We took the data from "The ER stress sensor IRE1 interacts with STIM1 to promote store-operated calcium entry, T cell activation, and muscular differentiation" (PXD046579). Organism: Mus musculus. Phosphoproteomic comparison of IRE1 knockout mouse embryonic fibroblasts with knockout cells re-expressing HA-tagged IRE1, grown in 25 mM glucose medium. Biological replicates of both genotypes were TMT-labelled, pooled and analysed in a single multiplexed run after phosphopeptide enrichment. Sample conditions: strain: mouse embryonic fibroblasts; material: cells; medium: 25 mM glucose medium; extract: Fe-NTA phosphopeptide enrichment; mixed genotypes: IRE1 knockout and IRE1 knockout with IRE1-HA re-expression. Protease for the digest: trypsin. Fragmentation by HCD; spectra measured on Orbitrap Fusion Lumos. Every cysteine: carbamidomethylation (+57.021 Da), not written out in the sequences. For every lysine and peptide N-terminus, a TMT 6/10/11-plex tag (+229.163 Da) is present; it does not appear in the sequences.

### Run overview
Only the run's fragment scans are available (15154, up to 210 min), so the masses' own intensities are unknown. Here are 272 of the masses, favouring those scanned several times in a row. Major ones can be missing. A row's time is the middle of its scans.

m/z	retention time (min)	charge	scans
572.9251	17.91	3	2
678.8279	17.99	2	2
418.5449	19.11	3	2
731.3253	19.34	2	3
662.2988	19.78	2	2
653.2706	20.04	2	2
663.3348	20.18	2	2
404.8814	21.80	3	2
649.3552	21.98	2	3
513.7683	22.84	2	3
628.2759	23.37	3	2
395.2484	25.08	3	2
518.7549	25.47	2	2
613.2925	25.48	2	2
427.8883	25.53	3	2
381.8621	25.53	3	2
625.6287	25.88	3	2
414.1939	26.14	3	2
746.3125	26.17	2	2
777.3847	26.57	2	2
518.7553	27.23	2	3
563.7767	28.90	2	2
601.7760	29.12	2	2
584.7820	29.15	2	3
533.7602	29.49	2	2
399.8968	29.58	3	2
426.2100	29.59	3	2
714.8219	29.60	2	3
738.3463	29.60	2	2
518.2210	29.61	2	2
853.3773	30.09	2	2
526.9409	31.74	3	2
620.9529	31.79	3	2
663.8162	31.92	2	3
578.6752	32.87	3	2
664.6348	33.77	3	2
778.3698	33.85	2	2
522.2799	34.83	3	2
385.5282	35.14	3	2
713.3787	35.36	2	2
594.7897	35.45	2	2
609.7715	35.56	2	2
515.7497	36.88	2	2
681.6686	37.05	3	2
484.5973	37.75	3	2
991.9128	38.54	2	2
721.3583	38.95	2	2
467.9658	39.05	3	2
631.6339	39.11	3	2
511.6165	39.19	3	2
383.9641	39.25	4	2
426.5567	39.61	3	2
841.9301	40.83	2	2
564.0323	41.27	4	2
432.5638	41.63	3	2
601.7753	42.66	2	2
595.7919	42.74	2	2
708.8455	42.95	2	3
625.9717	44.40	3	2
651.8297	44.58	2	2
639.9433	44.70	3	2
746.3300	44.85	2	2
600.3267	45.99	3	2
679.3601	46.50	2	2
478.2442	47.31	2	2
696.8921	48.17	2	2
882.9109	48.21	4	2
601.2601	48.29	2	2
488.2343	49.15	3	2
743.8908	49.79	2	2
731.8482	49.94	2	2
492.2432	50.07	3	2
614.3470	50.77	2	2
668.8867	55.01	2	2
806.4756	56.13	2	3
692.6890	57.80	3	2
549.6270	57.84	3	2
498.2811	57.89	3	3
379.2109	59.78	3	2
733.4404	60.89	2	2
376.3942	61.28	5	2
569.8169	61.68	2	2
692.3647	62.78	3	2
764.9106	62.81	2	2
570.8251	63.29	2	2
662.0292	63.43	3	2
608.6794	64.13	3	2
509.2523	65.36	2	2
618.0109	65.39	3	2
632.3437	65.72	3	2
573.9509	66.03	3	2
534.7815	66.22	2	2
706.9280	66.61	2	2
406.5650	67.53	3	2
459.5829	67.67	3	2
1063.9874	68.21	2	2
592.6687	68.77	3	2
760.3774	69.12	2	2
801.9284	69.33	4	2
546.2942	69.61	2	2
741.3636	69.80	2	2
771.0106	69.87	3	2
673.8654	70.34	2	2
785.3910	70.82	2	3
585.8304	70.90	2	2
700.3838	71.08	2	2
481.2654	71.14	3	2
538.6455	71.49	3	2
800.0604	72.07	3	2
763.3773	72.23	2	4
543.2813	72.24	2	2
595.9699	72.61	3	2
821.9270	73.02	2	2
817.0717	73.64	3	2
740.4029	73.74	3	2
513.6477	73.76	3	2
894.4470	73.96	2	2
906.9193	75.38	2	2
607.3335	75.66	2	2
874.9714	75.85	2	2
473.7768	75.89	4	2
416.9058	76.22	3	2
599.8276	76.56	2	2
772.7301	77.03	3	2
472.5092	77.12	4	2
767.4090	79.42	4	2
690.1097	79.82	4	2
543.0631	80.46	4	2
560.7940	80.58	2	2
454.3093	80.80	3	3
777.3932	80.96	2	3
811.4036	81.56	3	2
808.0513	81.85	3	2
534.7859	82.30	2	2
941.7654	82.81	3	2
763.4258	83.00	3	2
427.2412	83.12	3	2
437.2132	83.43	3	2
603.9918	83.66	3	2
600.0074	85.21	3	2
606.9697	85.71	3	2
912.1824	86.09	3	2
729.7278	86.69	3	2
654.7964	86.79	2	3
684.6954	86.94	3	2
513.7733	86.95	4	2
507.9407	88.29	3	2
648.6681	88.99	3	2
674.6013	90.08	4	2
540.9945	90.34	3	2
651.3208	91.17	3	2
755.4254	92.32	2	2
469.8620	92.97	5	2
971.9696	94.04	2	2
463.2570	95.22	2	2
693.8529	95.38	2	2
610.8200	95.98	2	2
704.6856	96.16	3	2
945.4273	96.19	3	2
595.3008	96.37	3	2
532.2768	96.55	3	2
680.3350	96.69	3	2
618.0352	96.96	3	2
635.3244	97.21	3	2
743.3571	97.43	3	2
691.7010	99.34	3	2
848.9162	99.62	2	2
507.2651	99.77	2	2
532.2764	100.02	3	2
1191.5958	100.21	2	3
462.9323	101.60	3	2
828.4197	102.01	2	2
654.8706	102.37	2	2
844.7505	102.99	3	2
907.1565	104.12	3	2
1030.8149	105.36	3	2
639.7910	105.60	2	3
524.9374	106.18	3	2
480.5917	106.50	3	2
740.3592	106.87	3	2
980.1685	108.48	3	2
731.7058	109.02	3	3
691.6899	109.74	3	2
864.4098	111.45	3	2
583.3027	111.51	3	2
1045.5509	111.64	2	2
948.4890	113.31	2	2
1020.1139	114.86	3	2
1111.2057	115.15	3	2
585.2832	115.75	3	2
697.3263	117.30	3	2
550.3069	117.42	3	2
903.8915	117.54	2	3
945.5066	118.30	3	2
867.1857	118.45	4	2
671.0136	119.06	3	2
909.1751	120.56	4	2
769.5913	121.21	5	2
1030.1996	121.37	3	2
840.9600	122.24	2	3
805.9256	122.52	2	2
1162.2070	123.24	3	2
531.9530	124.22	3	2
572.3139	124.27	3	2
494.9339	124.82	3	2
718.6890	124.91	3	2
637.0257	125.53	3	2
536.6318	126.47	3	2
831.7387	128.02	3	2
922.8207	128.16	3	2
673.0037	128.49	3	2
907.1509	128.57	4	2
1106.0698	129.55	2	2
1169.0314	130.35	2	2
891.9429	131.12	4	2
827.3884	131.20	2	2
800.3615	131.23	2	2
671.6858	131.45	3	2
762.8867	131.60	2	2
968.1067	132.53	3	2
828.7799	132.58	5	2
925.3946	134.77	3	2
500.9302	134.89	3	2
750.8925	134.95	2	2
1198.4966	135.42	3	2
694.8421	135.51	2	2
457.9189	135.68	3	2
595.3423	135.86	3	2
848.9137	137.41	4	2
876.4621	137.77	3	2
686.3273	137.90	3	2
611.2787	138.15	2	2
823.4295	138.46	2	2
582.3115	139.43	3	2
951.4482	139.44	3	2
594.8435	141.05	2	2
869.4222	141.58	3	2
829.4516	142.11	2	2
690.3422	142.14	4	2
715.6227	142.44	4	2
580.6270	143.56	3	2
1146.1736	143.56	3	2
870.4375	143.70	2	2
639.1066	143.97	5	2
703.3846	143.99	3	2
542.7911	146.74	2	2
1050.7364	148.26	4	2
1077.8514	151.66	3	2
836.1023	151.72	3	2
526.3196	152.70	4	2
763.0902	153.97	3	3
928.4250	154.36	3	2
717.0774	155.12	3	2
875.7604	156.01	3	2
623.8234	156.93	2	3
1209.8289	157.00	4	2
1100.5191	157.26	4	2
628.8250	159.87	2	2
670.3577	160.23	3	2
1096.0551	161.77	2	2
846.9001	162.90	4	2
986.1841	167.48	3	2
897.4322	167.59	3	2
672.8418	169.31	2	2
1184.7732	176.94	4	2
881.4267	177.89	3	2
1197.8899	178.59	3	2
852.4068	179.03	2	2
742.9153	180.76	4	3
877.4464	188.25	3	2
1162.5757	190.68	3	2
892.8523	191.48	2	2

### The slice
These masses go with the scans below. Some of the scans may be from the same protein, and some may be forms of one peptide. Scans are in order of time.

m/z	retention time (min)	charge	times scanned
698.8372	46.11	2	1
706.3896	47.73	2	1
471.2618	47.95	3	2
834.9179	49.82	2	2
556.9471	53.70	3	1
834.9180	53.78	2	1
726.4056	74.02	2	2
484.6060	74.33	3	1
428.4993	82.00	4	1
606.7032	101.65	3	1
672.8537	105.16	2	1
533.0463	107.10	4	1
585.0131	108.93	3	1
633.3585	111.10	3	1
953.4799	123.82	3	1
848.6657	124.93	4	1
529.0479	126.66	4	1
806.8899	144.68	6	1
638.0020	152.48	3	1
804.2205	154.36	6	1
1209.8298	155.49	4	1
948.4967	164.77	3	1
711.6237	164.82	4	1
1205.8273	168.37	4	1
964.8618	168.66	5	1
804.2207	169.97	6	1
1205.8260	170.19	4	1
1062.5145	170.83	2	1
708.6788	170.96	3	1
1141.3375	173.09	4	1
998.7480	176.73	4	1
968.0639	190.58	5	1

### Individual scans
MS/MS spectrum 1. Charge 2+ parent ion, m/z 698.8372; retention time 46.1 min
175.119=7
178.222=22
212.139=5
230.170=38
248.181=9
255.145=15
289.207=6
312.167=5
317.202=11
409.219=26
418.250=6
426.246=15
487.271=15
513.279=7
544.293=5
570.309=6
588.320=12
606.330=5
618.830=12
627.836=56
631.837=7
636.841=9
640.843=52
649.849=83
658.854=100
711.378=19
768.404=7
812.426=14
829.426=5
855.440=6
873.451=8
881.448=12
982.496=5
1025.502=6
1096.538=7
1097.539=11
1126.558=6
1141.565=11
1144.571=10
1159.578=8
Interpreted peaks: y1 +R at 175.119 | y4 +PGP at 426.246 | y5 +S at 513.279 | y7 +PT at 711.378 | y8 +T at 812.426 | b1 +S at 317.202 | b2 +T at 418.250 | y2-NH3 at 255.145 | y3-NH3 at 312.167 | y4-NH3 at 409.219 | y9-H3PO4 at 881.448 | y10-H3PO4 at 982.496 | b3-H3PO4 at 487.271 | b4-H3PO4 at 588.320 | b7-H3PO4 at 873.451 | a1 at 289.207 | precursor-H3PO4++ at 649.849 | cleaved tag at 230.170
Putative peptide: STS[Phospho]TPTSPGPR, probable

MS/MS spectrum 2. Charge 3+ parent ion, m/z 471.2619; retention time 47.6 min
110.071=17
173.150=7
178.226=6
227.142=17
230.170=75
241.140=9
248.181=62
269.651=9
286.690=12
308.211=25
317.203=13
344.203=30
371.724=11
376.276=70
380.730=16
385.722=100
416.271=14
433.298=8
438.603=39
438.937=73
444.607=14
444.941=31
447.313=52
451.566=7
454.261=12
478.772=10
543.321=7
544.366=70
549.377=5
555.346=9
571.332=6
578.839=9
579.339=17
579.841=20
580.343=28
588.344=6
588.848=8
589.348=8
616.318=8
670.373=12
Interpreted peaks: y1 +K at 376.276 | y2 +A at 447.313 | y3 +P at 544.366 | b1 +S at 317.203 | b2 +V at 416.271 | b3++ +R at 286.690 | b4++ +D at 344.203 | b3-NH3 at 555.346 | b4-NH3 at 670.373 | b5-H3PO4++ at 385.722 | precursor-H3PO4+++ at 438.603 | cleaved tag at 230.170
Putative peptide: SVRDT[Phospho]PAK, secure

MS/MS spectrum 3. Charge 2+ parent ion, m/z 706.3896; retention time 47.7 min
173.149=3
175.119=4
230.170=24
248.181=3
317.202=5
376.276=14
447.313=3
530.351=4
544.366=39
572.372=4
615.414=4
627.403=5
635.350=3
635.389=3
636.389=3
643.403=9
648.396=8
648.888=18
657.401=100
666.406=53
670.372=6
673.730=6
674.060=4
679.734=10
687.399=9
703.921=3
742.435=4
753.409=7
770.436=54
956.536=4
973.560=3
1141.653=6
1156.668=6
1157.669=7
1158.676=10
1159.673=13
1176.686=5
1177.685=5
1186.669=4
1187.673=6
Same neutral mass as scan 2, in a different charge state and at about the same time. Recurring here: that scan's b1, y1, y2 and y3.
Interpreted peaks: y1 +K at 376.276 | y2 +A at 447.313 | y3 +P at 544.366 | b1 +S at 317.202 | b3 +VR at 572.372 | b4 +D at 687.399 | y4-H3PO4 at 627.403 | y5-H3PO4 at 742.435 | b4-NH3 at 670.372 | b5-H3PO4 at 770.436 | precursor-H3PO4++ at 657.401 | cleaved tag at 230.170
Putative peptide: SVRDT[Phospho]PAK, secure

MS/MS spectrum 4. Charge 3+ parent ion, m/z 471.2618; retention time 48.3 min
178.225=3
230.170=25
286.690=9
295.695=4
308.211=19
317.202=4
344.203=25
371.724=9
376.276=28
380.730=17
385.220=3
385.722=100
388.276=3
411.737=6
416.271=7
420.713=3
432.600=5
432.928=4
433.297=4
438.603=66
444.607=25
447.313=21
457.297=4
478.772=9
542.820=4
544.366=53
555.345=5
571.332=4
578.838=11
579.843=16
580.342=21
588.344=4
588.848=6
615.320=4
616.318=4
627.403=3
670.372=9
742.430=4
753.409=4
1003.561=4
Same precursor as scan 2. The peaks in common include scan 2's b1, b2, b3++, b4++, y1, y2 and y3.
Interpreted peaks: y1 +K at 376.276 | y2 +A at 447.313 | y3 +P at 544.366 | b1 +S at 317.202 | b2 +V at 416.271 | b3++ +R at 286.690 | b4++ +D at 344.203 | y4-H3PO4 at 627.403 | y5-H3PO4 at 742.430 | b3-NH3 at 555.345 | b4-NH3 at 670.372 | b5-H3PO4++ at 385.722 | a2 at 388.276 | precursor-H3PO4+++ at 438.603 | cleaved tag at 230.170
Putative peptide: SVRDT[Phospho]PAK, secure

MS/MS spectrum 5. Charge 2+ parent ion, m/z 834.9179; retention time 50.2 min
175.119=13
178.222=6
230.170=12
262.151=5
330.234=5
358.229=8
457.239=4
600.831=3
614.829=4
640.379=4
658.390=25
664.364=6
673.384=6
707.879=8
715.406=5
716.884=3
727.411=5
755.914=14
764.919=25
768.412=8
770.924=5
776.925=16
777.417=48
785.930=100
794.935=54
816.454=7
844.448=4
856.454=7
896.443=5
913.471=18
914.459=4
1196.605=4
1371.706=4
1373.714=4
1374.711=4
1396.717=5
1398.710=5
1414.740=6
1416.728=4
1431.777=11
Interpreted peaks: y1 +R at 175.119 | y2 +S at 262.151 | y6 at 658.390 | b1 +Q at 358.229 | b5 at 715.406 | b6 +E at 844.448 | y6-H2O at 640.379 | y7-H3PO4 at 727.411 | y8-H3PO4 at 856.454 | b7-H3PO4 at 913.471 | b7-H3PO4++ at 457.239 | a1 at 330.234 | a6 at 816.454 | precursor-H3PO4++ at 785.930 | cleaved tag at 230.170
Putative peptide: QGSGRES[Phospho]PSLVSR, secure

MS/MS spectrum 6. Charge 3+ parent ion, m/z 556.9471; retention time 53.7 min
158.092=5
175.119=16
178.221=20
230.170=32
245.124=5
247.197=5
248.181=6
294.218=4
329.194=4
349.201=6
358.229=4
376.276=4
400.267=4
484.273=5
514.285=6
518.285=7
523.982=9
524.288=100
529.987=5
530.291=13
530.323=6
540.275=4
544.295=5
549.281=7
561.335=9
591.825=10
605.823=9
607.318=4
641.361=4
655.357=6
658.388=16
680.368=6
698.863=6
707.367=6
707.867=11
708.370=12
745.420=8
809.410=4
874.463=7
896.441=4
Same neutral mass as scan 5, at another charge, but 3 min later. A modification may sit on another residue here, which would move the fragments between the two sites. Recurring here: scan 5's b1, y1 and y6.
Interpreted peaks: y1 +R at 175.119 | y5 at 561.335 | y6 +P at 658.388 | y7 +S at 745.420 | y8 +E at 874.463 | y10++ +GR at 544.295 | b1 +Q at 358.229 | y1-NH3 at 158.092 | y2-NH3 at 245.124 | y6-NH3 at 641.361 | y12-H3PO4++ at 607.318 | b3-H3PO4 at 484.273 | b5-H3PO4++ at 349.201 | b9-H3PO4++ at 549.281 | b10-H3PO4++ at 605.823 | b11-H3PO4++ at 655.357 | precursor-H3PO4+++ at 524.288 | cleaved tag at 230.170
Putative peptide: QGS[Phospho]GRESPSLVSR, secure

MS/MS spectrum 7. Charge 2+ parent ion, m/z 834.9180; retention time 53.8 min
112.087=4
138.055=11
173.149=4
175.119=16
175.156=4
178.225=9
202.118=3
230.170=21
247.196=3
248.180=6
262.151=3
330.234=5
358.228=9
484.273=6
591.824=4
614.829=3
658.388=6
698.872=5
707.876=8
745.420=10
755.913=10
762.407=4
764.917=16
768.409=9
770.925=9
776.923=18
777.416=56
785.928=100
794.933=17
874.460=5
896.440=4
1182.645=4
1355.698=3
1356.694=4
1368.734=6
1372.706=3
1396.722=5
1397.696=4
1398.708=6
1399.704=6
The same precursor as scan 5, but 4 min later. A modification may sit on another residue here, which would move the fragments between the two sites. Recurring here: scan 5's b1, y1, y2 and y6.
Interpreted peaks: y1 +R at 175.119 | y2 +S at 262.151 | y6 at 658.388 | y7 +S at 745.420 | y8 +E at 874.460 | b1 +Q at 358.228 | b3-H3PO4 at 484.273 | b12-H3PO4++ at 698.872 | a1 at 330.234 | precursor-H3PO4++ at 785.928 | imm R-NH3 at 112.087 | cleaved tag at 230.170
Putative peptide: QGS[Phospho]GRESPSLVSR, secure

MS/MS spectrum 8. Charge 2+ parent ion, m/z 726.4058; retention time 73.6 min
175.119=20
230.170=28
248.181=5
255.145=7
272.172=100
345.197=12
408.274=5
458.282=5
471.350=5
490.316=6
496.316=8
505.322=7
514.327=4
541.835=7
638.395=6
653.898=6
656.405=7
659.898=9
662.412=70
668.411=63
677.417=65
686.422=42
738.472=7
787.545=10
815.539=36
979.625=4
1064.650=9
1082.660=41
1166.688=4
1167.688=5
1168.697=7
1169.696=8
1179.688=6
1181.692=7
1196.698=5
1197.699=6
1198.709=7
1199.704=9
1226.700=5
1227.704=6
Interpreted peaks: y1 +R at 175.119 | y2 +P at 272.172 | b1 +D at 345.197 | b2 +L at 458.282 | b3 +K at 815.539 | y2-NH3 at 255.145 | y7-H3PO4++ at 505.322 | b6-H3PO4 at 1082.660 | b6-H3PO4++ at 541.835 | a3 at 787.545 | precursor-H3PO4++ at 677.417 | int. LK at 471.350 | cleaved tag at 230.170
Putative peptide: DLKPST[Phospho]PR, probable

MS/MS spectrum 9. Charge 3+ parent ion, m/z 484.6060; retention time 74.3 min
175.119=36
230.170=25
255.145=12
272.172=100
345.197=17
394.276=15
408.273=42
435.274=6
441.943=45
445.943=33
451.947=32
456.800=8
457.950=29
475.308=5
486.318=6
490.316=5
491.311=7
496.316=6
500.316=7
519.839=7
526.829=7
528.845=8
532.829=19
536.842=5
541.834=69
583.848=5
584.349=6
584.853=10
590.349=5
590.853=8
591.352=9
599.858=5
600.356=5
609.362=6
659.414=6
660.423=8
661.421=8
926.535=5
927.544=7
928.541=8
Same neutral mass as scan 8, in a different charge state. Recurring here: scan 8's b1, y1 and y2.
Interpreted peaks: y1 +R at 175.119 | y2 +P at 272.172 | b1 +D at 345.197 | b3++ +LK at 408.273 | b4++ +P at 456.800 | b5++ +S at 500.316 | y2-NH3 at 255.145 | b5-H2O++ at 491.311 | b6-H3PO4++ at 541.834 | precursor-H3PO4+++ at 451.947 | cleaved tag at 230.170
Putative peptide: DLKPST[Phospho]PR, probable; or DLKPS[Phospho]TPR, outside chance

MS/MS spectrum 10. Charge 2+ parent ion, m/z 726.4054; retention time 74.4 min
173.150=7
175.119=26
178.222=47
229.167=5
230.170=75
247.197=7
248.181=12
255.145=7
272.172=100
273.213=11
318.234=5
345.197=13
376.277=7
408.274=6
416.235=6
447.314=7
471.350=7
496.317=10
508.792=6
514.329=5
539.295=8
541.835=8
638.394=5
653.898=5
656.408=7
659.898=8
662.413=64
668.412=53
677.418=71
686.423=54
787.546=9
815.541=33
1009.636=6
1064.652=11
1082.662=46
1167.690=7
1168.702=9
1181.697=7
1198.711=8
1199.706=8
Same neutral mass as scan 9, at another charge and at about the same time. Recurring here: that scan's b1, y1 and y2.
Interpreted peaks: y1 +R at 175.119 | y2 +P at 272.172 | b1 +D at 345.197 | b3 +LK at 815.541 | y2-NH3 at 255.145 | y5-H3PO4 at 539.295 | y7-H3PO4 at 1009.636 | b6-H3PO4 at 1082.662 | b6-H3PO4++ at 541.835 | a3 at 787.546 | precursor-H3PO4++ at 677.418 | int. LK at 471.350 | cleaved tag at 230.170
Putative peptide: DLKPST[Phospho]PR, probable

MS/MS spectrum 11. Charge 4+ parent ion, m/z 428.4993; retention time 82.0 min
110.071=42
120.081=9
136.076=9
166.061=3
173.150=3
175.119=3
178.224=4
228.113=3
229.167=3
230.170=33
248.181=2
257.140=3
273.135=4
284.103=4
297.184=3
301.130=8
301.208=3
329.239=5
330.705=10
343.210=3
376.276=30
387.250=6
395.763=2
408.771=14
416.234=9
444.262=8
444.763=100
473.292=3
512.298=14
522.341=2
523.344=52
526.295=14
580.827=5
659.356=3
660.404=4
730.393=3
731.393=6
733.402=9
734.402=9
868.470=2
Interpreted peaks: y1 +K at 376.276 | y2 +F at 523.344 | y3 +H at 660.404 | y3++ at 330.705 | b1 +A at 301.208 | b2 +D at 416.234 | b3++ +K at 387.250 | b4++ +D at 444.763 | b5++ +Y at 526.295 | b7-H2O++ at 659.356 | int. YH-CO at 273.135 | int. YH at 301.130 | int. DK at 473.292 | imm H at 110.071 | imm F at 120.081 | imm Y at 136.076 | cleaved tag at 230.170
Putative peptide: ADKDYHFK, secure

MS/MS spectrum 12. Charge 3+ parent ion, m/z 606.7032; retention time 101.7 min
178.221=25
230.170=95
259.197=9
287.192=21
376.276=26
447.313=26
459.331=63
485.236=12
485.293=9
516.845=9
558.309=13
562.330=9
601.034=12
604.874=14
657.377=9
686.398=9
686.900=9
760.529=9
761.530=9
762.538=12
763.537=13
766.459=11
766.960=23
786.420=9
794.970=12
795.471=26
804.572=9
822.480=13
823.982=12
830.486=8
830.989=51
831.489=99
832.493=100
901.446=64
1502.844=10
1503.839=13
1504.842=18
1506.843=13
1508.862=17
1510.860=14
Interpreted peaks: y1 +K at 376.276 | y2 +A at 447.313 | y3 +K at 804.572 | y4++ +I at 459.331 | y5++ +D at 516.845 | y10++ at 766.459 | b1 +G at 287.192 | b4 +PSS at 558.309 | b5 +V at 657.377 | b6 +E at 786.420 | b7 +D at 901.446 | b9++ +IK at 686.398 | a1 at 259.197 | cleaved tag at 230.170 | b9++ 13C at 686.900
Putative peptide: GPSSVEDIKAK, secure

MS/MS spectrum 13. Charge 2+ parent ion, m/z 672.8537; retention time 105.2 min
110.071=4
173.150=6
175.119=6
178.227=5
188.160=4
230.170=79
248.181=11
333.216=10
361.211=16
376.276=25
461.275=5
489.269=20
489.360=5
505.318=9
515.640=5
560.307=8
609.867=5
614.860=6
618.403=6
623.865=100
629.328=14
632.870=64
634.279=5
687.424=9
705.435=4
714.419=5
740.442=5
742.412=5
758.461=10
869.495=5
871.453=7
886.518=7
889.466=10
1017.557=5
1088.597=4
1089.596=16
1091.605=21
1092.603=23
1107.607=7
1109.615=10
Interpreted peaks: y1 +K at 376.276 | y2 +E at 505.318 | y3 +I at 618.403 | b1 +M at 361.211 | b2 +Q at 489.269 | b3 +A at 560.307 | y4-H3PO4 at 687.424 | y5-H3PO4 at 758.461 | y6-H3PO4 at 886.518 | b4-H3PO4 at 629.328 | b5-H3PO4 at 742.412 | b6-H3PO4 at 871.453 | a1 at 333.216 | a2 at 461.275 | precursor-H3PO4++ at 623.865 | cleaved tag at 230.170
Putative peptide: MQAS[Phospho]IEK, secure

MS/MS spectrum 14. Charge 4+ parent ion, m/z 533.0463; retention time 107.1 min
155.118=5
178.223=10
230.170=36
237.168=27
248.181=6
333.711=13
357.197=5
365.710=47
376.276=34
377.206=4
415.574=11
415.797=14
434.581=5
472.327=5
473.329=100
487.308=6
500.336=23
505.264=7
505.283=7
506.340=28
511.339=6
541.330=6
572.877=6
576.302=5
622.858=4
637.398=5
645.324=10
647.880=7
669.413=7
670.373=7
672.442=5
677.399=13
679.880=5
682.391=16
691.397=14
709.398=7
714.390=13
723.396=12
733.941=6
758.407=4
Interpreted peaks: y1 +K at 376.276 | y2 +P at 473.329 | y2++ at 237.168 | y7++ at 572.877 | y8++ +E at 637.398 | b1 +M[Oxidation] at 377.206 | b2 +Q at 505.264 | b3 +A at 576.302 | b4-H3PO4 at 645.324 | b5-H3PO4 at 758.407 | b7-H3PO4++ at 622.858 | b9-H3PO4++ at 679.880 | b10-H3PO4++ at 723.396 | int. EK at 487.308 | cleaved tag at 230.170
Putative peptide: M[Oxidation]QAS[Phospho]IEKGGSLPK, secure

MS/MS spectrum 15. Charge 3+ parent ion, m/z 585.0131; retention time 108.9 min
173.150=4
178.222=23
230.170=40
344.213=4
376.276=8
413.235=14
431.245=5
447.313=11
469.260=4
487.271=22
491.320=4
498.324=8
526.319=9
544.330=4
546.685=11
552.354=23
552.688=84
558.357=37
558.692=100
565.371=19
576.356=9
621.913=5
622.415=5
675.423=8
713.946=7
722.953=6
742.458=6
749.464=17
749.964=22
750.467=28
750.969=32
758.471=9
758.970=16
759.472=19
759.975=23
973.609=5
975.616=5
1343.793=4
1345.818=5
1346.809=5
Interpreted peaks: y1 +K at 376.276 | y2 +A at 447.313 | y3 +E at 576.356 | y4 +V at 675.423 | y6++ +PK at 565.371 | y7++ +L at 621.913 | b2 +GG at 344.213 | b3-H3PO4 at 413.235 | b4-H3PO4 at 526.319 | precursor-H3PO4+++ at 552.354 | cleaved tag at 230.170 | y7++ 13C at 622.415
Putative peptide: GGS[Phospho]LPKVEAK, secure

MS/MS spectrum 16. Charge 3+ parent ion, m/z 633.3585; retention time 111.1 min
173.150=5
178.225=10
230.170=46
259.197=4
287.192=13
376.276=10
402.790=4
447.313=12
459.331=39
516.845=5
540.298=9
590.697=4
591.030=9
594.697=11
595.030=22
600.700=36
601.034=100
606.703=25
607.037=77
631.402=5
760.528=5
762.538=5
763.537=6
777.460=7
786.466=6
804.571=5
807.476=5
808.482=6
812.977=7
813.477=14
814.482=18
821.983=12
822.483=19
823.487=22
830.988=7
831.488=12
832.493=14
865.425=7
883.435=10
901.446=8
Relative to scan 12, this peptide measures about 79.97 Da heavier. Recurring here: scan 12's b1, y1, y2, y3, y4++ and y5++.
Interpreted peaks: y1 +K at 376.276 | y2 +A at 447.313 | y3 +K at 804.571 | y3++ at 402.790 | y4++ +I at 459.331 | y5++ +D at 516.845 | b1 +G at 287.192 | b4-H3PO4 at 540.298 | b7-H3PO4 at 883.435 | a1 at 259.197 | precursor-H3PO4+++ at 600.700 | cleaved tag at 230.170
Putative peptide: GPSS[Phospho]VEDIKAK, uncertain; or GPS[Phospho]SVEDIKAK, uncertain

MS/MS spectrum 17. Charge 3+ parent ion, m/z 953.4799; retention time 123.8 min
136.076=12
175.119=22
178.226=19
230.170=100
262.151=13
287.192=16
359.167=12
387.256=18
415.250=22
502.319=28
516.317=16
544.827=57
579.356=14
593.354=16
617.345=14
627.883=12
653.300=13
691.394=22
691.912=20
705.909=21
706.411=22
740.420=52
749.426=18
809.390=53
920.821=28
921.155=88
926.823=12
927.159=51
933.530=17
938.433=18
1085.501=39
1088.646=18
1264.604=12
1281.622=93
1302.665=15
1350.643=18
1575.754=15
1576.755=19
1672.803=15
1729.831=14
Interpreted peaks: y1 +R at 175.119 | y2 +S at 262.151 | y5 +YNN at 653.300 | y7 +GV at 809.390 | y8 +E at 938.433 | y9 +F at 1085.501 | y11 +PV at 1281.622 | b1 +G at 287.192 | b2 +Q at 415.250 | b4 +TT at 617.345 | b6++ +GK at 516.317 | b7 +G at 1088.646 | b7++ at 544.827 | b8++ +P at 593.354 | b10++ +PQ at 705.909 | y3-NH3 at 359.167 | y11-NH3 at 1264.604 | y12-H3PO4 at 1350.643 | y14-H3PO4 at 1575.754 | y15-H3PO4 at 1672.803 | y16-H3PO4 at 1729.831 | b11-H3PO4++ at 740.420 | a2 at 387.256 | precursor-H3PO4+++ at 920.821 | imm Y at 136.076 | cleaved tag at 230.170 | b10++ 13C at 706.411 | precursor-H3PO4+++ 13C at 921.155 | y14-H3PO4 13C at 1576.755
Putative peptide: GQTTGKGPPQS[Phospho]PVFEGVYNNSR, secure

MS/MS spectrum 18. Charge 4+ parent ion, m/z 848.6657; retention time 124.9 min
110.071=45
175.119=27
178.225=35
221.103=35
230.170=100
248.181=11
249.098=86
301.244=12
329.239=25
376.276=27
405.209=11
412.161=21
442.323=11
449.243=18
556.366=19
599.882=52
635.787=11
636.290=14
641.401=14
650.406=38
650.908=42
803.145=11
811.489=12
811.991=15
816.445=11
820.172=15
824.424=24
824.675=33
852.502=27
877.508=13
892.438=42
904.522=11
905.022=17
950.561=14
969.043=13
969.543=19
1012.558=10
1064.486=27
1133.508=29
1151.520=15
Interpreted peaks: y1 +R at 175.119 | y3 +TE at 405.209 | y8 at 892.438 | y10 +GD at 1064.486 | b1 +V at 329.239 | b2 +L at 442.323 | b4 +GG at 556.366 | b8++ at 599.882 | b9++ +T at 650.406 | b12++ +PPQ at 811.489 | b14++ +GE at 904.522 | b15++ +E at 969.043 | b16++ +S at 1012.558 | y11-H3PO4 at 1133.508 | y12-H3PO4++ at 635.787 | b9-H2O++ at 641.401 | a1 at 301.244 | imm H at 110.071 | cleaved tag at 230.170 | y12-H3PO4++ 13C at 636.290 | b9++ 13C at 650.908 | b12++ 13C at 811.991 | b14++ 13C at 905.022 | b15++ 13C at 969.543
Putative peptide: VLGGLGKDTPPQGEESHS[Phospho]GDGSTLETER, probable; or VLGGLGKDTPPQGEES[Phospho]HSGDGSTLETER, outside chance

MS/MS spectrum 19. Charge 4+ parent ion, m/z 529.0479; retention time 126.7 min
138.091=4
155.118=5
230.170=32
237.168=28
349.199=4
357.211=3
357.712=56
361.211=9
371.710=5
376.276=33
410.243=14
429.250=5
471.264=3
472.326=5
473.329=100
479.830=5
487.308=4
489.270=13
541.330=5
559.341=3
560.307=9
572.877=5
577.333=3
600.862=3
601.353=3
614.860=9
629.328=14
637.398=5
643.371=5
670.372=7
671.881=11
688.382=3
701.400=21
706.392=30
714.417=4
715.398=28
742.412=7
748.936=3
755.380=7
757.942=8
Relative to scan 14, this peptide measures about 15.99 Da lighter. Recurring here: scan 14's y1, y2, y2++, y7++ and y8++. Moved by the same mass: scan 14's b1 to 361.211, b2 to 489.270, b3 to 560.307.
Interpreted peaks: y1 +K at 376.276 | y2 +P at 473.329 | y2++ at 237.168 | y7++ at 572.877 | y8++ +E at 637.398 | b1 +M at 361.211 | b2 +Q at 489.270 | b3 +A at 560.307 | b2-H2O at 471.264 | b4-H3PO4 at 629.328 | b5-H3PO4 at 742.412 | b7-H3PO4++ at 614.860 | b8-H3PO4++ at 643.371 | b9-H3PO4++ at 671.881 | b10-H3PO4++ at 715.398 | b10-H2O++ at 755.380 | int. EK at 487.308 | int. KGGS at 559.341 | int. EKGG at 601.353 | cleaved tag at 230.170
Putative peptide: MQAS[Phospho]IEKGGSLPK, secure

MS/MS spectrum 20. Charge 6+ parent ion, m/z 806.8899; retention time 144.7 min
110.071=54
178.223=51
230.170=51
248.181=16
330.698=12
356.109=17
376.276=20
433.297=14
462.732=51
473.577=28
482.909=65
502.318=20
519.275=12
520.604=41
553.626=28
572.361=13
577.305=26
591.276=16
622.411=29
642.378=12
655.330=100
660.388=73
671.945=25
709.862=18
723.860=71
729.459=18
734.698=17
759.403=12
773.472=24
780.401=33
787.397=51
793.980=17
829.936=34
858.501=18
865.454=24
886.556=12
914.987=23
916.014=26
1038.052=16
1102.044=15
Interpreted peaks: y1 +K at 376.276 | y2 +G at 433.297 | b4 at 591.276 | b6 +PV at 787.397 | b7++ +H at 462.732 | b8++ +I at 519.275 | b11++ +SGQ at 655.330 | b12++ +H at 723.860 | b12+++ at 482.909 | b13++ +L at 780.401 | b13+++ at 520.604 | b14++ +V at 829.936 | b14+++ at 553.626 | b15++ +A at 865.454 | b15+++ at 577.305 | b16++ +V at 914.987 | b19+++ +EED at 734.698 | y3-H3PO4 at 502.318 | a6 at 759.403 | int. DVK at 572.361 | imm H at 110.071 | cleaved tag at 230.170
Putative peptide: CGSGPVHISGQHLVAVEEDAESEDEDEEDVKLLGM[Oxidation]S[Phospho]GK, probable

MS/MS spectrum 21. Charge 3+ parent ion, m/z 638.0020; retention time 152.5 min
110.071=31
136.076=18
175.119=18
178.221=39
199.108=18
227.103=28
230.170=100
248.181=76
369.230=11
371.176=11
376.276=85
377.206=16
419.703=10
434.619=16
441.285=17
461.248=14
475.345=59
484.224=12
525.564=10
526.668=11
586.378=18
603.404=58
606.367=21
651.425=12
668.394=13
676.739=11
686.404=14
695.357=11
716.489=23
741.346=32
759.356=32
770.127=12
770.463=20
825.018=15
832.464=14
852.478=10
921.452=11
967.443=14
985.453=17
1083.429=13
Interpreted peaks: y1 +K at 376.276 | y2 +V at 475.345 | y3 +Q at 603.404 | y4 +I at 716.489 | b1 +M[Oxidation] at 377.206 | b7 at 1083.429 | y3-NH3 at 586.378 | b5-H3PO4 at 759.356 | b7-H3PO4 at 985.453 | cleaved tag at 230.170
Putative peptide: M[Oxidation]PSS[Phospho]EPELIQVK, uncertain; or M[Oxidation]PS[Phospho]SEPELIQVK, uncertain

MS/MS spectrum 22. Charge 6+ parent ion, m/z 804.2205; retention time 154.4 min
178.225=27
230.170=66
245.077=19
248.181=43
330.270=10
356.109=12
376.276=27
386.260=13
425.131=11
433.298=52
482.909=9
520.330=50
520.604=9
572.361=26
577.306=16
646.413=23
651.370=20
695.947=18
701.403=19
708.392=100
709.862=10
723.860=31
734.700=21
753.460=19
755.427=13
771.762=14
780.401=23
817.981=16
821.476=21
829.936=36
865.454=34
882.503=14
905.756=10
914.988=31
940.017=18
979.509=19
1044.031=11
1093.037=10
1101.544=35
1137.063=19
Against scan 20, this peptide measures about 16.02 Da lighter. The peaks in common include that scan's b13+++, b14++, b15++, b15+++, b16++, b19+++, y1 and y2.
Interpreted peaks: y1 +K at 376.276 | y2 +G at 433.298 | y3 +S at 520.330 | y4 +M at 651.370 | y5 +G at 708.392 | y6 +L at 821.476 | y8++ +KL at 646.413 | y9++ +V at 695.947 | y10++ +D at 753.460 | y11++ +E at 817.981 | y12++ +E at 882.503 | y13++ +D at 940.017 | b12++ at 723.860 | b12+++ at 482.909 | b13++ +L at 780.401 | b13+++ at 520.604 | b14++ +V at 829.936 | b15++ +A at 865.454 | b15+++ at 577.306 | b16++ +V at 914.988 | b17++ +E at 979.509 | b18++ +E at 1044.031 | b19++ +D at 1101.544 | b19+++ at 734.700 | b20++ +A at 1137.063 | b19-NH3++ at 1093.037 | int. ED at 245.077 | int. DVK at 572.361 | int. EDVK at 701.403 | cleaved tag at 230.170
Putative peptide: CGSGPVHISGQHLVAVEEDAES[Phospho]EDEDEEDVKLLGMSGK, secure

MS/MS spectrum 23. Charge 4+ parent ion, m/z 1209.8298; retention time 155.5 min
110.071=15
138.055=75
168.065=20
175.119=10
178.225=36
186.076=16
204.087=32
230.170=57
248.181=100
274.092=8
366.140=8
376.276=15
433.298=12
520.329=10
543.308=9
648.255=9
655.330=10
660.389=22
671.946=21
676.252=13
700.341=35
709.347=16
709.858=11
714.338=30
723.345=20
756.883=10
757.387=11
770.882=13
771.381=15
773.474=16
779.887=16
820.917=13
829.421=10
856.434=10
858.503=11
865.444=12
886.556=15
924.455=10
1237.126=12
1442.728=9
The same neutral mass as scan 20, in a different charge state, but 11 min later. A modification may sit on another residue here, which would move the fragments between the two sites. The peaks in common include scan 20's b11++, y1 and y2.
Interpreted peaks: y1 +K at 376.276 | y2 +G at 433.298 | y3 +S at 520.329 | b7 at 924.455 | b11++ at 655.330 | y5-CH4SO at 660.389 | y6-CH4SO at 773.474 | y7-CH4SO at 886.556 | imm H at 110.071 | cleaved tag at 230.170
Putative peptide: CGSGPVHISGQHLVAVEEDAES[Phospho]EDEDEEDVKLLGM[Oxidation]SGK, uncertain

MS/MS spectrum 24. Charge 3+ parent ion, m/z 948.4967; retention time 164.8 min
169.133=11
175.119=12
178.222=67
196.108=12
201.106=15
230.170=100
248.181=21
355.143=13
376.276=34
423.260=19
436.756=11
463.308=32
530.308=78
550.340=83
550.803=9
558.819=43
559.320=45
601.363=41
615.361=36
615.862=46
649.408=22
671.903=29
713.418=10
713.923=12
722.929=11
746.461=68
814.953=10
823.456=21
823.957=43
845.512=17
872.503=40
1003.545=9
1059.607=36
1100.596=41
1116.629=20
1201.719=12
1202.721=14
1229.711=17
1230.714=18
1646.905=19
Interpreted peaks: y1 +K at 376.276 | y2 +S at 463.308 | y3 +S at 550.340 | y4 +V at 649.408 | y5 +P at 746.461 | b3 +EKE at 845.512 | b3++ at 423.260 | b5 +VD at 1059.607 | b5++ at 530.308 | b6 +G at 1116.629 | b6++ at 558.819 | b7 +L at 1229.711 | b7++ at 615.361 | b8++ +L at 671.903 | b11++ +TSD at 823.456 | y7-H3PO4 at 872.503 | y7-H3PO4++ at 436.756 | y8-H3PO4 at 1003.545 | y9-H3PO4 at 1100.596 | y9-H3PO4++ at 550.803 | b9-H2O++ at 713.418 | a7 at 1201.719 | cleaved tag at 230.170 | b6++ 13C at 559.320 | b7++ 13C at 615.862 | b9-H2O++ 13C at 713.923 | a7 13C at 1202.721 | b7 13C at 1230.714
Putative peptide: EKEVDGLLTSDPMGS[Phospho]PVSSK, secure

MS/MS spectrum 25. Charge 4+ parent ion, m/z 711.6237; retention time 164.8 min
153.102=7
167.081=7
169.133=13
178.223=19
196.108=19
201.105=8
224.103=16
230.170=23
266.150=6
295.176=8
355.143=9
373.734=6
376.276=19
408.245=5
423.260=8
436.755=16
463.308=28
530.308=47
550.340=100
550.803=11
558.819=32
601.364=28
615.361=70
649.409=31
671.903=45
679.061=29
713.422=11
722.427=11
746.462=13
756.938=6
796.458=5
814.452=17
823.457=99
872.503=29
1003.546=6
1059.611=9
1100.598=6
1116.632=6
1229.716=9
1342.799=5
The same neutral mass as scan 24, at another charge and at about the same time. The peaks in common include scan 24's b7++, b8++, b11++, y1, y2, y3, y4 and y5.
Interpreted peaks: y1 +K at 376.276 | y2 +S at 463.308 | y3 +S at 550.340 | y4 +V at 649.409 | y5 +P at 746.462 | y5++ at 373.734 | b3++ +EKE at 423.260 | b5 +VD at 1059.611 | b5++ at 530.308 | b6 +G at 1116.632 | b6++ at 558.819 | b7 +L at 1229.716 | b7++ at 615.361 | b8 +L at 1342.799 | b8++ at 671.903 | b9++ +T at 722.427 | b11++ +SD at 823.457 | y6-H3PO4++ at 408.245 | y7-H3PO4 at 872.503 | y7-H3PO4++ at 436.755 | y8-H3PO4 at 1003.546 | y9-H3PO4 at 1100.598 | y9-H3PO4++ at 550.803 | b9-H2O++ at 713.422 | b10-H2O++ at 756.938 | b11-H2O++ at 814.452 | cleaved tag at 230.170
Putative peptide: EKEVDGLLTSDPMGS[Phospho]PVSSK, secure

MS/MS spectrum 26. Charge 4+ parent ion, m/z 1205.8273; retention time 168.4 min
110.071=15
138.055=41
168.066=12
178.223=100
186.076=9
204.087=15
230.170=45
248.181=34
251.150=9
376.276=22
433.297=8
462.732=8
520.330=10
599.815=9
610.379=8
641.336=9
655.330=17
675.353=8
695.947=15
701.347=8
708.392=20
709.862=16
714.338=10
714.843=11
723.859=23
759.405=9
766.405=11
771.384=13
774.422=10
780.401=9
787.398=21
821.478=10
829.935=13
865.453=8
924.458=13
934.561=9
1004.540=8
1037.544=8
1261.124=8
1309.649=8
The same neutral mass as scan 22, at another charge, but 14 min later. The peaks in common include scan 22's b14++, b15++, y1, y2, y3, y5, y6 and y9++.
Interpreted peaks: y1 +K at 376.276 | y2 +G at 433.297 | y3 +S at 520.330 | y5 +GM at 708.392 | y6 +L at 821.478 | y7 +L at 934.561 | y9++ +VK at 695.947 | y14++ at 1004.540 | b6 at 787.398 | b7 +H at 924.458 | b7++ at 462.732 | b8 +I at 1037.544 | b11 +SGQ at 1309.649 | b11++ at 655.330 | b12++ +H at 723.859 | b13++ +L at 780.401 | b14++ +V at 829.935 | b15++ +A at 865.453 | y19-H3PO4++ at 1261.124 | a6 at 759.405 | int. HI at 251.150 | imm H at 110.071 | cleaved tag at 230.170
Putative peptide: CGSGPVHISGQHLVAVEEDAES[Phospho]EDEDEEDVKLLGMSGK, probable

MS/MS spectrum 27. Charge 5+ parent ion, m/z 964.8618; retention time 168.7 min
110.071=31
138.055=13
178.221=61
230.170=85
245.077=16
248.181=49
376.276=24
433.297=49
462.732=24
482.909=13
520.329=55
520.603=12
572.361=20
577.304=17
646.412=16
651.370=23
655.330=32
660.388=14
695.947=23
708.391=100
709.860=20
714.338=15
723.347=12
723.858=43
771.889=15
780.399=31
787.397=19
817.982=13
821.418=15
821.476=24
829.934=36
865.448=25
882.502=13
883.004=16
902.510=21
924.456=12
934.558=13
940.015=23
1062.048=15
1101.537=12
Same neutral mass as scan 22, at another charge, but 14 min later. Recurring here: scan 22's y4, y5, y6, y8++, y9++, y11++, y12++ and y13++.
Interpreted peaks: y1 +K at 376.276 | y2 +G at 433.297 | y3 +S at 520.329 | y4 +M at 651.370 | y5 +G at 708.391 | y6 +L at 821.476 | y7 +L at 934.558 | y8++ +K at 646.412 | y9++ +V at 695.947 | y11++ +ED at 817.982 | y12++ +E at 882.502 | y13++ +D at 940.015 | y15++ +DE at 1062.048 | b6 at 787.397 | b7 +H at 924.456 | b7++ at 462.732 | b11++ at 655.330 | b12++ +H at 723.858 | b12+++ at 482.909 | b13++ +L at 780.399 | b13+++ at 520.603 | b14++ +V at 829.934 | b15++ +A at 865.448 | b15+++ at 577.304 | b19++ at 1101.537 | b13-NH3++ at 771.889 | b14-NH3++ at 821.418 | int. ED at 245.077 | int. DVK at 572.361 | imm H at 110.071 | cleaved tag at 230.170 | y12++ 13C at 883.004
Putative peptide: CGSGPVHISGQHLVAVEEDAES[Phospho]EDEDEEDVKLLGMSGK, secure

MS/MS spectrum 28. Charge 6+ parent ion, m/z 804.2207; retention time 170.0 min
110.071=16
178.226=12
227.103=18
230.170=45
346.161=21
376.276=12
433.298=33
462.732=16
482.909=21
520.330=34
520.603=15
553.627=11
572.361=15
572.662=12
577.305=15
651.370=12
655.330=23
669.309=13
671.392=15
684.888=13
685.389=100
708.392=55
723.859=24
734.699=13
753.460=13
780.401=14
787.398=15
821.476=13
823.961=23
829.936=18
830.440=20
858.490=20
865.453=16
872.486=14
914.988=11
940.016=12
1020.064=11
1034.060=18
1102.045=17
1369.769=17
The same neutral mass as scan 26, in a different charge state, but 2 min later. Shared peaks include that scan's b13++, b14++, b15++, y1, y2, y3, y5 and y6.
Interpreted peaks: y1 +K at 376.276 | y2 +G at 433.298 | y3 +S at 520.330 | y4 +M at 651.370 | y5 +G at 708.392 | y6 +L at 821.476 | y10++ at 753.460 | y13++ +DEE at 940.016 | b6 at 787.398 | b7++ +H at 462.732 | b11++ at 655.330 | b12++ +H at 723.859 | b12+++ at 482.909 | b13++ +L at 780.401 | b13+++ at 520.603 | b14++ +V at 829.936 | b14+++ at 553.627 | b15++ +A at 865.453 | b15+++ at 577.305 | b16++ +V at 914.988 | b19+++ +EED at 734.699 | int. DVK at 572.361 | imm H at 110.071 | cleaved tag at 230.170 | b14++ 13C at 830.440
Putative peptide: CGSGPVHISGQHLVAVEEDAES[Phospho]EDEDEEDVKLLGMSGK, probable

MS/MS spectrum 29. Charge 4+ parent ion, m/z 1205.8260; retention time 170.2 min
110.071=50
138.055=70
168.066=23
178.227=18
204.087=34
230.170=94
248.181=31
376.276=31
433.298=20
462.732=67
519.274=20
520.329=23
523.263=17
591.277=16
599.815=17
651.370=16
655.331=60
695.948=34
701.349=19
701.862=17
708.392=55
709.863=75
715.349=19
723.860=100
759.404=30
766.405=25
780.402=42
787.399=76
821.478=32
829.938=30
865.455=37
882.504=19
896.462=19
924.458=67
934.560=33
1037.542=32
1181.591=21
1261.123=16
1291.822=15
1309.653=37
The same neutral mass as scan 27, at another charge, but 2 min later. Recurring here: that scan's y2, y3, y4, y5, y6, y7, y9++ and y12++.
Interpreted peaks: y1 +K at 376.276 | y2 +G at 433.298 | y3 +S at 520.329 | y4 +M at 651.370 | y5 +G at 708.392 | y6 +L at 821.478 | y7 +L at 934.560 | y8 +K at 1291.822 | y9++ +V at 695.948 | y12++ +EED at 882.504 | b4 at 591.277 | b6 +PV at 787.399 | b7 +H at 924.458 | b7++ at 462.732 | b8 +I at 1037.542 | b8++ at 519.274 | b10 +SG at 1181.591 | b11 +Q at 1309.653 | b11++ at 655.331 | b12++ +H at 723.860 | b13++ +L at 780.402 | b14++ +V at 829.938 | b15++ +A at 865.455 | y19-H3PO4++ at 1261.123 | b12-NH3++ at 715.349 | a6 at 759.404 | a7 at 896.462 | imm H at 110.071 | cleaved tag at 230.170
Putative peptide: CGSGPVHISGQHLVAVEEDAES[Phospho]EDEDEEDVKLLGMSGK, secure

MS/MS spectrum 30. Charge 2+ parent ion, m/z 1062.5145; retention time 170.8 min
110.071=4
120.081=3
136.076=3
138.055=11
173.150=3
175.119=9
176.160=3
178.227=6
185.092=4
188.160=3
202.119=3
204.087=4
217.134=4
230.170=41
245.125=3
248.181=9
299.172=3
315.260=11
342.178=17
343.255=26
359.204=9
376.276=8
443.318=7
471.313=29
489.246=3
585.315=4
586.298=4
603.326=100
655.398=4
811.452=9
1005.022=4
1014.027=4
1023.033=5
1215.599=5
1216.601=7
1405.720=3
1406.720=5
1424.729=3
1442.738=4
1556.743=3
Interpreted peaks: y1 +R at 175.119 | y3 +PS at 359.204 | y5 +PF at 603.326 | y11 at 1215.599 | b1 +L at 343.255 | b2 +Q at 471.313 | b4 +PS at 655.398 | y2-NH3 at 245.125 | y3-NH3 at 342.178 | y4-NH3 at 489.246 | y5-H2O at 585.315 | y5-NH3 at 586.298 | b6-H3PO4 at 811.452 | a1 at 315.260 | a2 at 443.318 | int. PS at 185.092 | imm F at 120.081 | cleaved tag at 230.170 | y11 13C at 1216.601
Putative peptide: LQPSSS[Phospho]PETGLDPFPSR, favoured; or LQPSS[Phospho]SPETGLDPFPSR, outside chance

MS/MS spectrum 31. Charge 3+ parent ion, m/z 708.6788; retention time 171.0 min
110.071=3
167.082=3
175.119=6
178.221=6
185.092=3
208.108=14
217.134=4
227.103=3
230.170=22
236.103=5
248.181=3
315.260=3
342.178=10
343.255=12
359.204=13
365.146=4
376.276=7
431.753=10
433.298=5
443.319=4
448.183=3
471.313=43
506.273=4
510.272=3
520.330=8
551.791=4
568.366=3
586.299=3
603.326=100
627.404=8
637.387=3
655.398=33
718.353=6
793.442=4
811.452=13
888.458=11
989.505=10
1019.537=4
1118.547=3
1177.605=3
Interpreted peaks: y1 +R at 175.119 | y3 +PS at 359.204 | y4 +F at 506.273 | y5 +P at 603.326 | y6 +D at 718.353 | y8 +GL at 888.458 | y9 +T at 989.505 | y10 +E at 1118.547 | b1 +L at 343.255 | b2 +Q at 471.313 | b3 +P at 568.366 | b4 +S at 655.398 | y3-NH3 at 342.178 | y5-NH3 at 586.299 | b4-H2O at 637.387 | b6-H3PO4 at 811.452 | a1 at 315.260 | a2 at 443.319 | a4 at 627.404 | int. PS-H2O at 167.082 | int. PS at 185.092 | int. PE at 227.103 | cleaved tag at 230.170
Putative peptide: LQPSSS[Phospho]PETGLDPFPSR, favoured; or LQPSS[Phospho]SPETGLDPFPSR, outside chance

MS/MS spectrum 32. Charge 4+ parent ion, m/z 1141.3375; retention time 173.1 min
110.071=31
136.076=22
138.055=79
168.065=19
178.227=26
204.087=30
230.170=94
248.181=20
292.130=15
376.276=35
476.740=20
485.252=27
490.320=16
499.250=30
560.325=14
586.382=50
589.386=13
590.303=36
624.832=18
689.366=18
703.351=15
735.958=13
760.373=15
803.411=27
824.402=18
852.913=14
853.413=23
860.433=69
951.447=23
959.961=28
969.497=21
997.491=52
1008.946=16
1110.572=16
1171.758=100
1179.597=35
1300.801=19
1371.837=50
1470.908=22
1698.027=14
Interpreted peaks: y1 +K at 376.276 | y2 +N at 490.320 | y3 +V at 589.386 | y6 +PQK at 1171.758 | y6++ at 586.382 | y7 +E at 1300.801 | y8 +A at 1371.837 | y9 +V at 1470.908 | y9++ at 735.958 | y11 +NL at 1698.027 | b3 +TTQ at 560.325 | b4 +E at 689.366 | b5 +N at 803.411 | b6 +G at 860.433 | b7 +H at 997.491 | b7++ at 499.250 | b8 +I at 1110.572 | b16++ at 1008.946 | b9-H3PO4 at 1179.597 | b9-H3PO4++ at 590.303 | b11-H3PO4++ at 703.351 | b12-H3PO4++ at 760.373 | b13-H3PO4++ at 824.402 | b14-H3PO4++ at 852.913 | b16-H3PO4++ at 959.961 | a7 at 969.497 | int. YQ at 292.130 | imm H at 110.071 | imm Y at 136.076 | cleaved tag at 230.170 | b14-H3PO4++ 13C at 853.413
Putative peptide: TTQENGHIS[Phospho]PENQGVDITTYQELNLVAEPQKVNK, secure

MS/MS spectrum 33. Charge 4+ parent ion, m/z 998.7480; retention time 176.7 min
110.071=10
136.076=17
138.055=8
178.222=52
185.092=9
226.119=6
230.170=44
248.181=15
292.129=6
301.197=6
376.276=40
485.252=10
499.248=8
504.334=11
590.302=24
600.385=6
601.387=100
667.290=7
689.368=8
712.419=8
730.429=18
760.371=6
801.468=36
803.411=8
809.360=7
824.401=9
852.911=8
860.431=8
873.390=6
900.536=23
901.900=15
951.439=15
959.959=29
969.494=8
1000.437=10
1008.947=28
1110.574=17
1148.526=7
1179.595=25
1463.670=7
Against scan 32, this peptide measures about 570.36 Da lighter. Shared peaks include that scan's b4, b5, b6, b7++, b8, b16++ and y1. Shifted by that mass, divided by the ion's charge: that scan's y6 to 601.387 (y3 here), y6++ to 301.197 (y3++ here), y7 to 730.429 (y4 here), y8 to 801.468 (y5 here), y9 to 900.536 (y6 here).
Interpreted peaks: y1 +K at 376.276 | y2 +Q at 504.334 | y3 +P at 601.387 | y3++ at 301.197 | y4 +E at 730.429 | y5 +A at 801.468 | y6 +V at 900.536 | b4 at 689.368 | b5 +N at 803.411 | b6 +G at 860.431 | b7++ +H at 499.248 | b8 +I at 1110.574 | b12++ at 809.360 | b13++ +Q at 873.390 | b14++ +G at 901.900 | b15++ +V at 951.439 | b16++ +D at 1008.947 | y4-H2O at 712.419 | b9-H3PO4 at 1179.595 | b9-H3PO4++ at 590.302 | b12-H3PO4++ at 760.371 | b13-H3PO4++ at 824.401 | b14-H3PO4++ at 852.911 | b16-H3PO4++ at 959.959 | b16-NH3++ at 1000.437 | int. PQ at 226.119 | int. YQ at 292.129 | imm H at 110.071 | imm Y at 136.076 | cleaved tag at 230.170
Putative peptide: TTQENGHIS[Phospho]PENQGVDITTYQELNLVAEPQK, secure

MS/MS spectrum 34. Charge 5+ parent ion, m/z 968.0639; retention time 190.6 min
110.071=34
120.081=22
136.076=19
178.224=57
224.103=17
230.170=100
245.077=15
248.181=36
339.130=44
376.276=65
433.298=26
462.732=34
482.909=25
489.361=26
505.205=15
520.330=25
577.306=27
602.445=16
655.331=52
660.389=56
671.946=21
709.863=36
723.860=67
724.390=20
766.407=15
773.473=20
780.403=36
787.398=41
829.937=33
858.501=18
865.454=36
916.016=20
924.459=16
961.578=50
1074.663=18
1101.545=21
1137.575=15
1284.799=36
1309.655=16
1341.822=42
Same neutral mass as scan 20, at another charge, but 46 min later. A modification may sit on another residue here, which would move the fragments between the two sites. The peaks in common include that scan's b12++, b12+++, b13++, b14++, b15++, b15+++, y1 and y2.
Interpreted peaks: y1 +K at 376.276 | y2 +G at 433.298 | y3 +S at 520.330 | y5 +GM[Oxidation] at 724.390 | b6 at 787.398 | b7 +H at 924.459 | b7++ at 462.732 | b11 at 1309.655 | b11++ at 655.331 | b12++ +H at 723.860 | b12+++ at 482.909 | b13++ +L at 780.403 | b14++ +V at 829.937 | b15++ +A at 865.454 | b15+++ at 577.306 | b19++ at 1101.545 | y5-CH4SO at 660.389 | y6-CH4SO at 773.473 | int. ED at 245.077 | imm H at 110.071 | cleaved tag at 230.170
Putative peptide: CGSGPVHISGQHLVAVEEDAES[Phospho]EDEDEEDVKLLGM[Oxidation]SGK, probable

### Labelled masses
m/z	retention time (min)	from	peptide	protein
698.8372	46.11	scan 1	STS[Phospho]TPTSPGPR	Atxn2l
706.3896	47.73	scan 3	SVRDT[Phospho]PAK	Npm1
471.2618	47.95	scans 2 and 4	SVRDT[Phospho]PAK	Npm1
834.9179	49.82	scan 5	QGSGRES[Phospho]PSLVSR	Atxn2l
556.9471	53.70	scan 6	QGS[Phospho]GRESPSLVSR	Atxn2l
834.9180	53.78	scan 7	QGS[Phospho]GRESPSLVSR	Atxn2l
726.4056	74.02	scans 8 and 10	DLKPST[Phospho]PR	Npm1
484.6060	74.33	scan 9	DLKPST[Phospho]PR (site uncertain)	Npm1
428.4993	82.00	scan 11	ADKDYHFK	Npm1
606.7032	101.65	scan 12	GPSSVEDIKAK	Npm1
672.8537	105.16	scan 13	MQAS[Phospho]IEK	Npm1
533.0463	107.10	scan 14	M[Oxidation]QAS[Phospho]IEKGGSLPK	Npm1
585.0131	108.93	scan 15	GGS[Phospho]LPKVEAK	Npm1
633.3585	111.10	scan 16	GPSS[Phospho]VEDIKAK (site uncertain)	Npm1
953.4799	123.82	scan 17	GQTTGKGPPQS[Phospho]PVFEGVYNNSR	Atxn2l
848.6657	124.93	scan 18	VLGGLGKDTPPQGEESHS[Phospho]GDGSTLETER (site uncertain)	Ncaph
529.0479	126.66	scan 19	MQAS[Phospho]IEKGGSLPK	Npm1
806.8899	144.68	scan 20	CGSGPVHISGQHLVAVEEDAESEDEDEEDVKLLGM[Oxidation]S[Phospho]GK	Npm1
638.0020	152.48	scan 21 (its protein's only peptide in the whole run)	M[Oxidation]PSS[Phospho]EPELIQVK (site uncertain)	Slc1a5 (rests on one peptide)
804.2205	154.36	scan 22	CGSGPVHISGQHLVAVEEDAES[Phospho]EDEDEEDVKLLGMSGK	Npm1
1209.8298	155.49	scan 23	CGSGPVHISGQHLVAVEEDAES[Phospho]EDEDEEDVKLLGM[Oxidation]SGK (uncertain)	Npm1, if the peptide is right
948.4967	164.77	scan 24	EKEVDGLLTSDPMGS[Phospho]PVSSK	Atxn2l
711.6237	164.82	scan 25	EKEVDGLLTSDPMGS[Phospho]PVSSK	Atxn2l
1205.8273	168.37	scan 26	CGSGPVHISGQHLVAVEEDAES[Phospho]EDEDEEDVKLLGMSGK	Npm1
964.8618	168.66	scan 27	CGSGPVHISGQHLVAVEEDAES[Phospho]EDEDEEDVKLLGMSGK	Npm1
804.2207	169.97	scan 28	CGSGPVHISGQHLVAVEEDAES[Phospho]EDEDEEDVKLLGMSGK	Npm1
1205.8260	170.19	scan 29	CGSGPVHISGQHLVAVEEDAES[Phospho]EDEDEEDVKLLGMSGK	Npm1
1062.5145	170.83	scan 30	LQPSSS[Phospho]PETGLDPFPSR (site uncertain)	Atxn2l
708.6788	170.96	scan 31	LQPSSS[Phospho]PETGLDPFPSR (site uncertain)	Atxn2l
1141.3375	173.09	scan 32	TTQENGHIS[Phospho]PENQGVDITTYQELNLVAEPQKVNK	Ncaph
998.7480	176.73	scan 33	TTQENGHIS[Phospho]PENQGVDITTYQELNLVAEPQK	Ncaph
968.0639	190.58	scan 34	CGSGPVHISGQHLVAVEEDAES[Phospho]EDEDEEDVKLLGM[Oxidation]SGK	Npm1

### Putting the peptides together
- Scans 1, 5, 6, 7, 17, 24, 25, 30 and 31: 5 peptides of Ataxin-2-like protein (Atxn2l, Q7TQH0). These scans cover residues 99-120, 331-343, 557-573, 583-602 and 681-691 of its 1049 residues.
- Scans 2, 3, 4, 8, 9, 10, 11, 12, 13, 14, 15, 16, 19, 20, 22, 26, 27, 28, 29 and 34: 8 peptides of Nucleophosmin (Npm1, Q61937). These scans cover residues 25-32, 104-141, 194-201, 212-219 and 238-265 of its 292 residues. Scan 23 may belong here too.
- Scans 18, 32 and 33: 3 peptides of Condensin complex subunit 2 (Ncaph, Q8C156). These scans cover residues 174-201 and 587-620 of its 731 residues.